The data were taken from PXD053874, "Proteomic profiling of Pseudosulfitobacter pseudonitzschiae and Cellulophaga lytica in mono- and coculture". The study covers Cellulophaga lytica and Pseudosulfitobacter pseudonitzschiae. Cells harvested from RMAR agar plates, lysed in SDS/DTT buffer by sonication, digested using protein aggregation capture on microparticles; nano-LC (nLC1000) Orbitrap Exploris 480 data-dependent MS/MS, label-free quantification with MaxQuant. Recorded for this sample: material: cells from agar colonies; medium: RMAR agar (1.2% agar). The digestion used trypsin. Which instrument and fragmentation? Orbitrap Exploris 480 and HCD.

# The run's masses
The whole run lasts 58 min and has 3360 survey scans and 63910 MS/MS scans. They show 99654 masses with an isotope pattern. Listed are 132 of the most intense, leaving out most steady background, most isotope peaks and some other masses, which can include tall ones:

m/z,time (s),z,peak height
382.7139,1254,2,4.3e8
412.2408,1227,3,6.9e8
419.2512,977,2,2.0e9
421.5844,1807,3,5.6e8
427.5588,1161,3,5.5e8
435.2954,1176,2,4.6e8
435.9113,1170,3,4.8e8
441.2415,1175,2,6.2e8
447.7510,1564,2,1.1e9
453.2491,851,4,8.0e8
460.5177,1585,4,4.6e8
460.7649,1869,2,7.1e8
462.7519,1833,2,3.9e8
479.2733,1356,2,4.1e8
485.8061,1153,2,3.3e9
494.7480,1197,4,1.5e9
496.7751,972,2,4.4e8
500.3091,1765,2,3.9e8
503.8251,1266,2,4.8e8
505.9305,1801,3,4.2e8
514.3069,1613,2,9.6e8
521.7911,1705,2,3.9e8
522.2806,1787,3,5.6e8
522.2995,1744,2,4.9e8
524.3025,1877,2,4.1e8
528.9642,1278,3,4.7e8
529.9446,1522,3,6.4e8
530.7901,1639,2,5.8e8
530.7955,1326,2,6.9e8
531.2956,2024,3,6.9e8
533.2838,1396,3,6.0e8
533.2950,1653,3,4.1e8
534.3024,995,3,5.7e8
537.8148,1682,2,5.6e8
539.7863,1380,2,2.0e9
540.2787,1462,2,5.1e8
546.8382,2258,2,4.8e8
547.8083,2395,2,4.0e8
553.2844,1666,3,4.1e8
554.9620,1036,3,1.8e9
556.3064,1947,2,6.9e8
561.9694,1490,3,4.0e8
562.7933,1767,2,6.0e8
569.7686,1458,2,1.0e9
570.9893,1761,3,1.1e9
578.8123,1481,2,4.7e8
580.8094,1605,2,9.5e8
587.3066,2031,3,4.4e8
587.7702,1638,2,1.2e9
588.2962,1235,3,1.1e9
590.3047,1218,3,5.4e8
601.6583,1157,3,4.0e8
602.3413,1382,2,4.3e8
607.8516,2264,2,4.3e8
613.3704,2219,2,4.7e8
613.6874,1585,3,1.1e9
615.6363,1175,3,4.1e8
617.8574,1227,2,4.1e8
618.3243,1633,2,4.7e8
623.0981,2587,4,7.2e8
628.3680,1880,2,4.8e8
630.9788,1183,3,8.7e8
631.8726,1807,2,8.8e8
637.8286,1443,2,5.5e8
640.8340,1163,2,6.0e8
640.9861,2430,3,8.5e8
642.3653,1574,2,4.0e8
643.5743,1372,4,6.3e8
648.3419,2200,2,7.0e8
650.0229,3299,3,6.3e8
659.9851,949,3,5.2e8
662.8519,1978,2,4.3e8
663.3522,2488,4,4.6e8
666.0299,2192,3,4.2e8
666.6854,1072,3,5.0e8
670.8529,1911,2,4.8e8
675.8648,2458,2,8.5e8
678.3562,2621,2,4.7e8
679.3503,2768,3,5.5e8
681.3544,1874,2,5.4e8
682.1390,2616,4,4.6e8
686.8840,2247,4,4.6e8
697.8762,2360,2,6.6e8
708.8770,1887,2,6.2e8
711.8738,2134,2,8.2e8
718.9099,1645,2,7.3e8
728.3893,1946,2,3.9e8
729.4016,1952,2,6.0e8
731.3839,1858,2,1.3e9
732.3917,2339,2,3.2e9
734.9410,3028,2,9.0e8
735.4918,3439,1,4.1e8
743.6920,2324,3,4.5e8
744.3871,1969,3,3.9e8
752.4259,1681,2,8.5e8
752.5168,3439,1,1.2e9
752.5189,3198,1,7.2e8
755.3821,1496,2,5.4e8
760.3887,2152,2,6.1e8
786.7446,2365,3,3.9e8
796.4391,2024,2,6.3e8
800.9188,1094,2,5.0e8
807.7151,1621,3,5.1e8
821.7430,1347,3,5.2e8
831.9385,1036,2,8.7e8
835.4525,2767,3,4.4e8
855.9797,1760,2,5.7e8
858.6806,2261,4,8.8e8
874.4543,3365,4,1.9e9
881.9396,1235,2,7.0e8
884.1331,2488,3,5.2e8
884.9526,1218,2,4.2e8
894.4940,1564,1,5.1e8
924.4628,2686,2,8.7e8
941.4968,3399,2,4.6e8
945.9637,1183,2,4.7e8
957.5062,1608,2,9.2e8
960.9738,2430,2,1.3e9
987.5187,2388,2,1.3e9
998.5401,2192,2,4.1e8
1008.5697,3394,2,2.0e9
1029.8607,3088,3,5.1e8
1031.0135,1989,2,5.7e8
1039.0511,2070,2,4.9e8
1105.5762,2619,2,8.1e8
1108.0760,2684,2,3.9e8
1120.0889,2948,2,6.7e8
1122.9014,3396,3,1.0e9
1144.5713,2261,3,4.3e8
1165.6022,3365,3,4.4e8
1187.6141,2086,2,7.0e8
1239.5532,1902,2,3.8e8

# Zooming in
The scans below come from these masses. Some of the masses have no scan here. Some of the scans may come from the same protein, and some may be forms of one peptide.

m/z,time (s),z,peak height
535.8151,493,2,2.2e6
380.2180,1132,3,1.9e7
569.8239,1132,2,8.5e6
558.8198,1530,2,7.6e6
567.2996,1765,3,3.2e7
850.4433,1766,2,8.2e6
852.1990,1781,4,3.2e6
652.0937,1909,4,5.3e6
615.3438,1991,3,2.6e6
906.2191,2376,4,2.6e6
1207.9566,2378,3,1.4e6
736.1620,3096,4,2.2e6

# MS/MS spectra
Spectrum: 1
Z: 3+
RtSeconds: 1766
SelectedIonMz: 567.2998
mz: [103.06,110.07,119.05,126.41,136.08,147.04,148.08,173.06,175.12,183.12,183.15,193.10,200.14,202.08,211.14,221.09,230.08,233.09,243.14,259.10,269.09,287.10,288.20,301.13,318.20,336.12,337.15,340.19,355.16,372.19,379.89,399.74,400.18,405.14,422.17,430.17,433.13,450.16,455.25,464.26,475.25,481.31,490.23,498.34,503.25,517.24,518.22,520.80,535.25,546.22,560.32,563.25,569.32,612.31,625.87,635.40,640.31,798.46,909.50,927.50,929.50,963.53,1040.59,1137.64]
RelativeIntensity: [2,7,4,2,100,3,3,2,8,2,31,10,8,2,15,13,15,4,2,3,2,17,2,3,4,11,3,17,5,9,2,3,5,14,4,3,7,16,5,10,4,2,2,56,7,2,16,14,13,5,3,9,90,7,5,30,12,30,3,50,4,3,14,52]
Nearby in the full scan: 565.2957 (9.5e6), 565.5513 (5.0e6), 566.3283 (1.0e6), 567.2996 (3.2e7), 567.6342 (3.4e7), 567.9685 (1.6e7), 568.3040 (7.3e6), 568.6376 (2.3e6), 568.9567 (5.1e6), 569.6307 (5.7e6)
Fragment annotation: 175.12 [y1] | 288.20 [y2] | 498.34 [y4] | 635.40 [y5] | 318.20 [y5++] | 798.46 [y6] | 399.74 [y6++] | 927.50 [y7] | 464.26 [y7++] | 1040.59 [y8] | 520.80 [y8++] | 1137.64 [y9] | 569.32 [y9++] | 625.87 [y10++] | 221.09 [b2] | 336.12 [b3] | 450.16 [b4] | 563.25 [b5] | 481.31 [y4-NH3] | 455.25 [y7-H2O++] | 560.32 [y9-H2O++] | 433.13 [b4-NH3] | 546.22 [b5-NH3] | 193.10 [a2] | 422.17 [a4] | 535.25 [a5] | 173.06 [internal-GD] | 183.15 [internal-IP-CO] | 202.08 [internal-DN-CO] | 211.14 [internal-IP] | 230.08 [internal-DN] | 243.14 [internal-IE] | 287.10 [internal-GDN] | 301.13 [internal-YH] | 340.19 [internal-PIE] | 400.18 [internal-GDNI] | 430.17 [internal-EYH] | 503.25 [internal-PIEY] | 640.31 [internal-PIEYH] | 110.07 [immonium H] | 136.08 [immonium Y]
Peptide matches:
- YGDNIPIEYHPIIR (confident)
From: Dihydroorotase, multifunctional complex type (Celly_0991, F0RE58)

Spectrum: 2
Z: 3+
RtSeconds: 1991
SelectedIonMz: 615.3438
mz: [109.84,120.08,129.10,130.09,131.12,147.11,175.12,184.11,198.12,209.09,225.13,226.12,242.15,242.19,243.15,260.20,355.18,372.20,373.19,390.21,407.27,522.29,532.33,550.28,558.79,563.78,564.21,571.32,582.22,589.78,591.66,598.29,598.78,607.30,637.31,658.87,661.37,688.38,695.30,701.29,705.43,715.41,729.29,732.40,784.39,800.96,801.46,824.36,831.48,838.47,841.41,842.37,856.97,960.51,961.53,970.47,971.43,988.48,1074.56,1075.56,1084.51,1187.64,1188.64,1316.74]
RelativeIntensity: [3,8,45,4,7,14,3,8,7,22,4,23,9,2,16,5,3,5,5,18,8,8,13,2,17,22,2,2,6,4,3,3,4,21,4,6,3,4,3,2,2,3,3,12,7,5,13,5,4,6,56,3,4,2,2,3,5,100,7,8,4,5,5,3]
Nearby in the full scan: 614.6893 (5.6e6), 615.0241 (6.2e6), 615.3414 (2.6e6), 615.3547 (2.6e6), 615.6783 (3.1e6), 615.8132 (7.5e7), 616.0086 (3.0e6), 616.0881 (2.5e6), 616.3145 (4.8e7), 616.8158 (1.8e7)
Fragment annotation: 147.11 [y1] | 688.38 [y6] | 801.46 [y7] | 838.47 [y16++] | 591.66 [y17+++] | 522.29 [b11++] | 129.10 [y1-H2O] | 130.09 [y1-NH3] | 661.37 [b8-H2O]
Peptide matches:
- APSGGPLVQHVLPAMLEK (tentative)
From: Dihydroorotase, multifunctional complex type (Celly_0991, F0RE58), if the peptide is right
Probable co-eluting peptide: NKFGFDDFLK, 2+, precursor 615.81. Ions: 243.15 [b2] | 260.20 [y2] | 390.21 [b3] | 407.27 [y3] | 784.39 [y6] | 824.36 [b7] | 841.41 [y7] | 971.43 [b8] | 988.48 [y8]

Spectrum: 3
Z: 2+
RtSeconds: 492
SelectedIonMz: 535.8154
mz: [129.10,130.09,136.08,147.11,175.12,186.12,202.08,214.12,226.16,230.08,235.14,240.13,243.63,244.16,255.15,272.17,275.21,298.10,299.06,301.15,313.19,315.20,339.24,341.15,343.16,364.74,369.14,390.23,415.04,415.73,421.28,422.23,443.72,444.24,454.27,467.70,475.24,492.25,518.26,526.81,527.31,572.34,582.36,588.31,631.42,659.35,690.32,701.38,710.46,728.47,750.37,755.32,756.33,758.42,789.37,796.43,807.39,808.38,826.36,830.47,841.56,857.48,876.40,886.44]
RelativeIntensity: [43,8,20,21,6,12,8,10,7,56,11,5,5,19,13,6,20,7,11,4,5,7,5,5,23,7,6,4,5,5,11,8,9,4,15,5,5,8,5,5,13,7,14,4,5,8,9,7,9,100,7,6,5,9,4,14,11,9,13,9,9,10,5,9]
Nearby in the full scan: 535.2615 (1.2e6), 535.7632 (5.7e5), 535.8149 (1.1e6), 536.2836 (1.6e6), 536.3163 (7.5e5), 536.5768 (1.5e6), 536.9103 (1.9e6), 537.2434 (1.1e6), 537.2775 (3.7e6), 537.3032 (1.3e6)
Fragment annotation: 147.11 [y1] | 275.21 [y2] | 390.23 [y3] | 631.42 [y5] | 728.47 [y6] | 364.74 [y6++] | 841.56 [y7] | 421.28 [y7++] | 230.08 [b2] | 343.16 [b3] | 796.43 [b7] | 129.10 [y1-H2O] | 130.09 [y1-NH3] | 710.46 [y6-H2O] | 202.08 [a2] | 526.81 [p-H2O++] | 527.31 [p-NH3++] | 339.24 [internal-PLK] | 454.27 [internal-PLKD] | 582.36 [internal-PLKDK]
Peptide matches:
- NDIPLKDKK (confident)
From: Dihydroorotase, multifunctional complex type (Celly_0991, F0RE58)

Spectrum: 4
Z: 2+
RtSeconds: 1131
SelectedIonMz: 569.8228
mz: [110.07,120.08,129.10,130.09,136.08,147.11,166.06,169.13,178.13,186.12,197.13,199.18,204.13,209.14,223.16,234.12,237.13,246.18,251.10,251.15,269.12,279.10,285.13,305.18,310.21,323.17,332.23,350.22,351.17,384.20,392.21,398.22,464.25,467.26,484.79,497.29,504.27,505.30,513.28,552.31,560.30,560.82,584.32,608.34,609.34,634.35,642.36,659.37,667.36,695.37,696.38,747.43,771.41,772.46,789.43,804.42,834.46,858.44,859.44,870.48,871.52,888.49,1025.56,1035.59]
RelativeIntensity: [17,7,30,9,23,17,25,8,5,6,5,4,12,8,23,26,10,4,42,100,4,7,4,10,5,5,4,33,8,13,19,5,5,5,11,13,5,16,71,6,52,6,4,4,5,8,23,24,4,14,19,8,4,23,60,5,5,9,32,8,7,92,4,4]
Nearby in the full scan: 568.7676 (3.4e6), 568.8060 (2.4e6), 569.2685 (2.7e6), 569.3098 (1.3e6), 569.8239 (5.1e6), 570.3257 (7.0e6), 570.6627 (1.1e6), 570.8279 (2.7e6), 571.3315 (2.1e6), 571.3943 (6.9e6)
Fragment annotation: 147.11 [y1] | 204.13 [y2] | 305.18 [y3] | 392.21 [y4] | 505.30 [y5] | 642.36 [y6] | 789.43 [y7] | 888.49 [y8] | 1025.56 [y9] | 513.28 [y9++] | 251.15 [b2] | 350.22 [b3] | 497.29 [b4] | 634.35 [b5] | 747.43 [b6] | 834.46 [b7] | 129.10 [y1-H2O] | 130.09 [y1-NH3] | 186.12 [y2-H2O] | 771.41 [y7-H2O] | 870.48 [y8-H2O] | 504.27 [y9-H2O++] | 223.16 [a2] | 560.82 [p-H2O++] | 209.14 [internal-HV-CO] | 237.13 [internal-HV] | 285.13 [internal-FH] | 384.20 [internal-HVF] | 398.22 [internal-FHL] | 110.07 [immonium H] | 120.08 [immonium F]
Peptide matches:
- LHVFHLSTGK (confident)
From: Dihydroorotase, multifunctional complex type (Celly_0991, F0RE58)
Probable co-eluting peptide: NGPVLVPGSATK, 2+, precursor 570.33. Ions: 269.12 [b3] | 560.30 [y6] | 659.37 [y7] | 772.46 [y8] | 871.52 [y9]

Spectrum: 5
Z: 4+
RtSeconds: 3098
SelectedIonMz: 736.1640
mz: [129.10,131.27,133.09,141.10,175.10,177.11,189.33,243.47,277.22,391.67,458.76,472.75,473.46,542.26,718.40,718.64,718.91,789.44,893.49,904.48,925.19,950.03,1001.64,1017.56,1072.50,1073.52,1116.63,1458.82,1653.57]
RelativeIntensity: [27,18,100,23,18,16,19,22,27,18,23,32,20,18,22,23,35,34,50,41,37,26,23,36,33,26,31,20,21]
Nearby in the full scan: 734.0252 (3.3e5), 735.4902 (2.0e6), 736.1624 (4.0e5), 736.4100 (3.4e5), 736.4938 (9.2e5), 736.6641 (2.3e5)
Fragment annotation: 789.44 [y7] | 904.48 [y8] | 1017.56 [y9] | 1116.63 [y10] | 893.49 [y16++] | 950.03 [y17++] | 925.19 [y26+++] | 472.75 [b10++] | 718.40 [b21+++] | 141.10 [a2] | 542.26 [internal-PAMLE]
Peptide matches:
- APSGGPLVQHVLPAMLEKVLDGTITIER (fairly confident)
From: Dihydroorotase, multifunctional complex type (Celly_0991, F0RE58)

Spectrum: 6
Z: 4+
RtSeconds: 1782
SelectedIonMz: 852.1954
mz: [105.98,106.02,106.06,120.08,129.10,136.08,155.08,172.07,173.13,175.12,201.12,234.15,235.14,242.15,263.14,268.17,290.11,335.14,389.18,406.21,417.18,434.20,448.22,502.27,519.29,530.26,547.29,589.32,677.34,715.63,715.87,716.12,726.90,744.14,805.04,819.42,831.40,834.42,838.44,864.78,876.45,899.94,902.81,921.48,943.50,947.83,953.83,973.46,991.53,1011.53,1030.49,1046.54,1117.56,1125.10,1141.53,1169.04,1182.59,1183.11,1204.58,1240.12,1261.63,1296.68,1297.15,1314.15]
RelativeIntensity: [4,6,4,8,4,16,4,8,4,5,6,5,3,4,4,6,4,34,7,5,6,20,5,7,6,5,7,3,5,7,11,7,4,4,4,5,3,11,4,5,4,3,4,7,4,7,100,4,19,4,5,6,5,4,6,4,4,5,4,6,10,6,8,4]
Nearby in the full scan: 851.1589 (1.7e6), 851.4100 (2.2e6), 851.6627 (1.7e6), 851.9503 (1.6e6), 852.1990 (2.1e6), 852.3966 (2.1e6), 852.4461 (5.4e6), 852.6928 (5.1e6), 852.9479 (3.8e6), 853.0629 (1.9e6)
Fragment annotation: 234.15 [y2] | 819.42 [y8] | 726.90 [y14++] | 1011.53 [y18++] | 1125.10 [y20++] | 1240.12 [y22++] | 864.78 [y23+++] | 921.48 [y25+++] | 953.83 [y26+++] | 991.53 [y27+++] | 172.07 [b2] | 335.14 [b3] | 434.20 [b4] | 547.29 [b5] | 129.10 [y1-H2O] | 417.18 [b4-NH3] | 530.26 [b5-NH3] | 406.21 [a4] | 155.08 [internal-PG] | 235.14 [internal-YV-CO] | 263.14 [internal-YV] | 268.17 [internal-LPG] | 120.08 [immonium F] | 136.08 [immonium Y]
Peptide matches:
- GNYVLPGIIDDQVHFREPGLTHKGNIATESK (fairly confident)
From: Dihydroorotase, multifunctional complex type (Celly_0991, F0RE58)

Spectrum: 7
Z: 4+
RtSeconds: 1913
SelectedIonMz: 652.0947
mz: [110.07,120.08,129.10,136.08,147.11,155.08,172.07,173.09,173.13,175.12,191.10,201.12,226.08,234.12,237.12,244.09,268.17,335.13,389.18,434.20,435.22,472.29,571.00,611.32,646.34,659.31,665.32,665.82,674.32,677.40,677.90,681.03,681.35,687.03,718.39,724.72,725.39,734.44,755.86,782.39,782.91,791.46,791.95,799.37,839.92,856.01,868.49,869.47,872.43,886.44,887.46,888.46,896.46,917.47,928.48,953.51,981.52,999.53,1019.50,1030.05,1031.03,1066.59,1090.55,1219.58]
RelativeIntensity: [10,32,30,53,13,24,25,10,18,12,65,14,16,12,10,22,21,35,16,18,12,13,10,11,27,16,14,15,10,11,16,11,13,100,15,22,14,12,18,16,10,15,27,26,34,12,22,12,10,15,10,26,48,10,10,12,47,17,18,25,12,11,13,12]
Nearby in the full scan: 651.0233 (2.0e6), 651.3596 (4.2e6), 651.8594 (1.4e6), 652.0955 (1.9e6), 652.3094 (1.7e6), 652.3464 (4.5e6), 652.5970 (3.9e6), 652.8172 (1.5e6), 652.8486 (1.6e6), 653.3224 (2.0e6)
Against scan 6, this peptide measures about 800.40 Da lighter. Shared peaks include scan 6's b2, b3 and b4. Shifted by that mass, divided by the ion's charge: scan 6's y18++ to 611.32 (y10++ here), y22++ to 839.92 (y14++ here), y26+++ to 687.03 (y18+++ here), y27+++ to 724.72 (y19+++ here).
Fragment annotation: 147.11 [y1] | 611.32 [y10++] | 839.92 [y14++] | 896.46 [y15++] | 981.52 [y17++] | 1030.05 [y18++] | 687.03 [y18+++] | 724.72 [y19+++] | 172.07 [b2] | 335.13 [b3] | 434.20 [b4] | 129.10 [y1-H2O] | 887.46 [y15-H2O++] | 268.17 [internal-LPG] | 110.07 [immonium H] | 120.08 [immonium F] | 136.08 [immonium Y]
Peptide matches:
- GNYVLPGIIDDQVHFREPGLTHK (fairly confident)
From: Dihydroorotase, multifunctional complex type (Celly_0991, F0RE58)

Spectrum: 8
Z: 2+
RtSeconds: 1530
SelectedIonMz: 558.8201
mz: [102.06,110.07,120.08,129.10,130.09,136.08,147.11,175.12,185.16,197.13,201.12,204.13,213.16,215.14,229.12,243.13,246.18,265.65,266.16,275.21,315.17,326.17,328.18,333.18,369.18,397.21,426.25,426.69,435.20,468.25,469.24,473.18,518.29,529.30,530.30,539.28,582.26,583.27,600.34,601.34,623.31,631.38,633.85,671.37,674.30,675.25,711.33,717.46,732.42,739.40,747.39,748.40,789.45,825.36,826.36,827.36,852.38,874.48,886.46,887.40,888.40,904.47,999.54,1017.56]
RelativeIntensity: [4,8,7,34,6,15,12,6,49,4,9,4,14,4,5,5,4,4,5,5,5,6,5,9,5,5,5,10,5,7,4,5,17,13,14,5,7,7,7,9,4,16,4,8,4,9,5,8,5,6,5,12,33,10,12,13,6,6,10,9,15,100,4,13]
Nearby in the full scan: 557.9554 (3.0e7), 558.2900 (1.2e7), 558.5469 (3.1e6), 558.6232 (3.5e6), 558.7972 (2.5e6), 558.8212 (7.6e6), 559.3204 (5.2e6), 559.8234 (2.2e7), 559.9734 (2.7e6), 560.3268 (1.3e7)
Against scan 5, the neutral mass is about 1825.00 Da lighter. Shared peaks include scan 5's y7, y8 and y9.
Fragment annotation: 175.12 [y1] | 518.29 [y4] | 631.38 [y5] | 732.42 [y6] | 789.45 [y7] | 904.47 [y8] | 1017.56 [y9] | 213.16 [b2] | 328.18 [b3] | 886.46 [y8-H2O] | 999.54 [y9-H2O] | 468.25 [b5-H2O] | 185.16 [a2] | 197.13 [internal-TI-H2O] | 201.12 [internal-LD-CO] | 215.14 [internal-TI] | 229.12 [internal-LD] | 243.13 [internal-IE] | 102.06 [immonium E]
Peptide matches:
- VLDGTITIER (confident)
From: Dihydroorotase, multifunctional complex type (Celly_0991, F0RE58)
Probable co-eluting peptide: GYHDVTVDIAAPVEGK, 3+, precursor 557.62. Ions: 147.11 [y1] | 204.13 [y2] | 333.18 [y3] | 473.18 [b4] | 529.30 [y5] | 600.34 [y6] | 671.37 [y7]

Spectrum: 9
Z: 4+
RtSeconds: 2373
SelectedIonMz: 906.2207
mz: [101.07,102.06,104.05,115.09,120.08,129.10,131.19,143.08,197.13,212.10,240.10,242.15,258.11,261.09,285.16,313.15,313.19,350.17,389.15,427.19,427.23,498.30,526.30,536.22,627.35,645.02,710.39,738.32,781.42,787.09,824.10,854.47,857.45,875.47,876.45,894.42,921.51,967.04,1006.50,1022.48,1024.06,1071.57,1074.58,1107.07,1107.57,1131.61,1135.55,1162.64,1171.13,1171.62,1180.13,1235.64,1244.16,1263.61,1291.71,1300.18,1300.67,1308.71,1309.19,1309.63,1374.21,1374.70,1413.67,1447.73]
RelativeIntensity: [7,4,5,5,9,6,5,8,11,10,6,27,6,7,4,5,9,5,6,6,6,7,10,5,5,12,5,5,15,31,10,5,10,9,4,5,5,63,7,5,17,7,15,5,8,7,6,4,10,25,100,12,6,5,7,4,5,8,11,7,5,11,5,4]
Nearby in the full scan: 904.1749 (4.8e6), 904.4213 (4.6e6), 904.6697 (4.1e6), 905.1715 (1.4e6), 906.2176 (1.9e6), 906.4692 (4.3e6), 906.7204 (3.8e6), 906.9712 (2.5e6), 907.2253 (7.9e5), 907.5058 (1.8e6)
Fragment annotation: 921.51 [y8] | 854.47 [y15++] | 967.04 [y17++] | 645.02 [y17+++] | 1024.06 [y18++] | 1074.58 [y19++] | 1131.61 [y20++] | 1180.13 [y21++] | 787.09 [y21+++] | 1244.16 [y22++] | 1374.21 [y24++] | 1447.73 [y25++] | 143.08 [b2] | 242.15 [b3] | 313.19 [b4] | 427.23 [b6] | 526.30 [b7] | 627.35 [b8] | 875.47 [b10] | 1006.50 [b11] | 1135.55 [b12] | 1263.61 [b13] | 129.10 [y1-H2O] | 1171.13 [y21-H2O++] | 1171.62 [y21-NH3++] | 1235.64 [y22-NH3++] | 1300.18 [y23-NH3++] | 710.39 [b9-H2O] | 857.45 [b10-H2O] | 115.09 [a2] | 498.30 [a7] | 212.10 [internal-PN] | 240.10 [internal-EQ-H2O] | 258.11 [internal-EQ] | 261.09 [internal-ME] | 285.16 [internal-VAGG] | 313.15 [internal-PNT] | 350.17 [internal-TTF] | 389.15 [internal-MEQ] | 427.19 [internal-PNTN] | 536.22 [internal-FMEQ] | 101.07 [immonium Q] | 102.06 [immonium E] | 104.05 [immonium M] | 120.08 [immonium F] | 1374.70 [y24++ isotope]
Peptide matches:
- AAVAGGVTTFMEQPNTNPQTTTIEKLEEKFAVAK (confident)
From: Dihydroorotase, multifunctional complex type (Celly_0991, F0RE58)

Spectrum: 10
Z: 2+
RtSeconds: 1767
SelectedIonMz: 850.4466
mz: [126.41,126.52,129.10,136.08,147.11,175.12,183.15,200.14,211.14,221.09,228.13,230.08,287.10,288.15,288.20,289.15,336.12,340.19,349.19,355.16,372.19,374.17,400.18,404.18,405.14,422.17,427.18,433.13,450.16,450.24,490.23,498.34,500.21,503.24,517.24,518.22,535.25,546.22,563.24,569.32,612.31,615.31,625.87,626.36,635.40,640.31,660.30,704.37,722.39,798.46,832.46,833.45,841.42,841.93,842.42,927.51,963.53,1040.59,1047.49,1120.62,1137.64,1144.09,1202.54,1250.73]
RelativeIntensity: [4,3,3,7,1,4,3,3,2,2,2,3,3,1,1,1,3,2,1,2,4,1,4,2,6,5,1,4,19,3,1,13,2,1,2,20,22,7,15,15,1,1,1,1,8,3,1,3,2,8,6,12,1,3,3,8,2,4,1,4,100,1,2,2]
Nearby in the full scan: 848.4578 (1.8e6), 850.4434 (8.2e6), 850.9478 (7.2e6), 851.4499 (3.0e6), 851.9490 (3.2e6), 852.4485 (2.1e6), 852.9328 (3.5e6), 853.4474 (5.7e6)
The same neutral mass as scan 1, in a different charge state and at about the same time. Recurring here: that scan's y4, y5, y6, y7, y8, y9, y9++ and y10++.
Fragment annotation: 175.12 [y1] | 288.20 [y2] | 498.34 [y4] | 635.40 [y5] | 798.46 [y6] | 927.51 [y7] | 1040.59 [y8] | 1137.64 [y9] | 569.32 [y9++] | 1250.73 [y10] | 625.87 [y10++] | 221.09 [b2] | 336.12 [b3] | 450.16 [b4] | 563.24 [b5] | 660.30 [b6] | 1202.54 [b10] | 1120.62 [y9-NH3] | 433.13 [b4-NH3] | 546.22 [b5-NH3] | 1047.49 [b9-H2O] | 422.17 [a4] | 535.25 [a5] | 841.93 [p-NH3++] | 183.15 [internal-IP-CO] | 200.14 [internal-NI-CO] | 211.14 [internal-IP] | 228.13 [internal-NI] | 230.08 [internal-DN] | 287.10 [internal-GDN] | 340.19 [internal-PIE] | 400.18 [internal-GDNI] | 640.31 [internal-PIEYH] | 136.08 [immonium Y] | 626.36 [y10++ isotope]
Peptide matches:
- YGDNIPIEYHPIIR (confident)
From: Dihydroorotase, multifunctional complex type (Celly_0991, F0RE58)

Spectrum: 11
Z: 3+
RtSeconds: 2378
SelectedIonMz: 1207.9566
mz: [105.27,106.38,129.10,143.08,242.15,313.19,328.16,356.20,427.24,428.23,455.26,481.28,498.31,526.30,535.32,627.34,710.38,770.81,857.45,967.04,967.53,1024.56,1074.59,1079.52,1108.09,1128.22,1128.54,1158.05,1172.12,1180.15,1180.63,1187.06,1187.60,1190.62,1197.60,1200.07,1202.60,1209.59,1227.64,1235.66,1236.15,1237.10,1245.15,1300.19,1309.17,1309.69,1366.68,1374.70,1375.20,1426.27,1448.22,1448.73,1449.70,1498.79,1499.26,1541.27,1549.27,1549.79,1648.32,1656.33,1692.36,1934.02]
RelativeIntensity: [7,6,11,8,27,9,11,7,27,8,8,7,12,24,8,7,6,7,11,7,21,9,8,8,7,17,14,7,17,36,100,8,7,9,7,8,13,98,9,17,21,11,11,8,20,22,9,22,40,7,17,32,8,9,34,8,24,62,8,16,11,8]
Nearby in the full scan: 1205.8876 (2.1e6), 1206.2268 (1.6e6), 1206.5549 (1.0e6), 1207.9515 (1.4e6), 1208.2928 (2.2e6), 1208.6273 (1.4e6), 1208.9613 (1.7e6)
The same neutral mass as scan 9, at another charge and at about the same time. Shared peaks include scan 9's b3, b4, b6, b7, b8, y17++, y19++ and y21++.
Fragment annotation: 535.32 [y5] | 967.04 [y17++] | 1074.59 [y19++] | 1180.15 [y21++] | 143.08 [b2] | 242.15 [b3] | 313.19 [b4] | 427.24 [b6] | 526.30 [b7] | 627.34 [b8] | 129.10 [y1-H2O] | 1235.66 [y22-NH3++] | 1300.19 [y23-NH3++] | 710.38 [b9-H2O] | 857.45 [b10-H2O] | 498.31 [a7]
Peptide matches:
- AAVAGGVTTFMEQPNTNPQTTTIEKLEEKFAVAK (fairly confident)
From: Dihydroorotase, multifunctional complex type (Celly_0991, F0RE58)

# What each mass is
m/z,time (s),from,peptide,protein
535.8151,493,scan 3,NDIPLKDKK,"Dihydroorotase, multifunctional complex type (F0RE58)"
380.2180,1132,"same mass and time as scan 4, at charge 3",LHVFHLSTGK,"Dihydroorotase, multifunctional complex type (F0RE58)"
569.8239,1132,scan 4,LHVFHLSTGK,"Dihydroorotase, multifunctional complex type (F0RE58)"
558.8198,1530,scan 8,VLDGTITIER,"Dihydroorotase, multifunctional complex type (F0RE58)"
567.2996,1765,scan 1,YGDNIPIEYHPIIR,"Dihydroorotase, multifunctional complex type (F0RE58)"
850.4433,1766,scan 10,YGDNIPIEYHPIIR,"Dihydroorotase, multifunctional complex type (F0RE58)"
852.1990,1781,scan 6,GNYVLPGIIDDQVHFREPGLTHKGNIATESK,"Dihydroorotase, multifunctional complex type (F0RE58)"
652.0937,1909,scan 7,GNYVLPGIIDDQVHFREPGLTHK,"Dihydroorotase, multifunctional complex type (F0RE58)"
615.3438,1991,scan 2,APSGGPLVQHVLPAMLEK (uncertain),"Dihydroorotase, multifunctional complex type (F0RE58), if the peptide is right"
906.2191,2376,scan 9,AAVAGGVTTFMEQPNTNPQTTTIEKLEEKFAVAK,"Dihydroorotase, multifunctional complex type (F0RE58)"
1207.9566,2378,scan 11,AAVAGGVTTFMEQPNTNPQTTTIEKLEEKFAVAK,"Dihydroorotase, multifunctional complex type (F0RE58)"
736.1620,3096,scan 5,APSGGPLVQHVLPAMLEKVLDGTITIER,"Dihydroorotase, multifunctional complex type (F0RE58)"

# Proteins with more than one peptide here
- Scans 1, 3, 4, 5, 6, 7, 8, 9, 10 and 11: 8 peptides of Dihydroorotase, multifunctional complex type (Celly_0991, F0RE58). These scans cover residues 48-112, 195-208, 231-240, 247-255 and 325-352 of its 444 residues. Scan 2 may belong here too.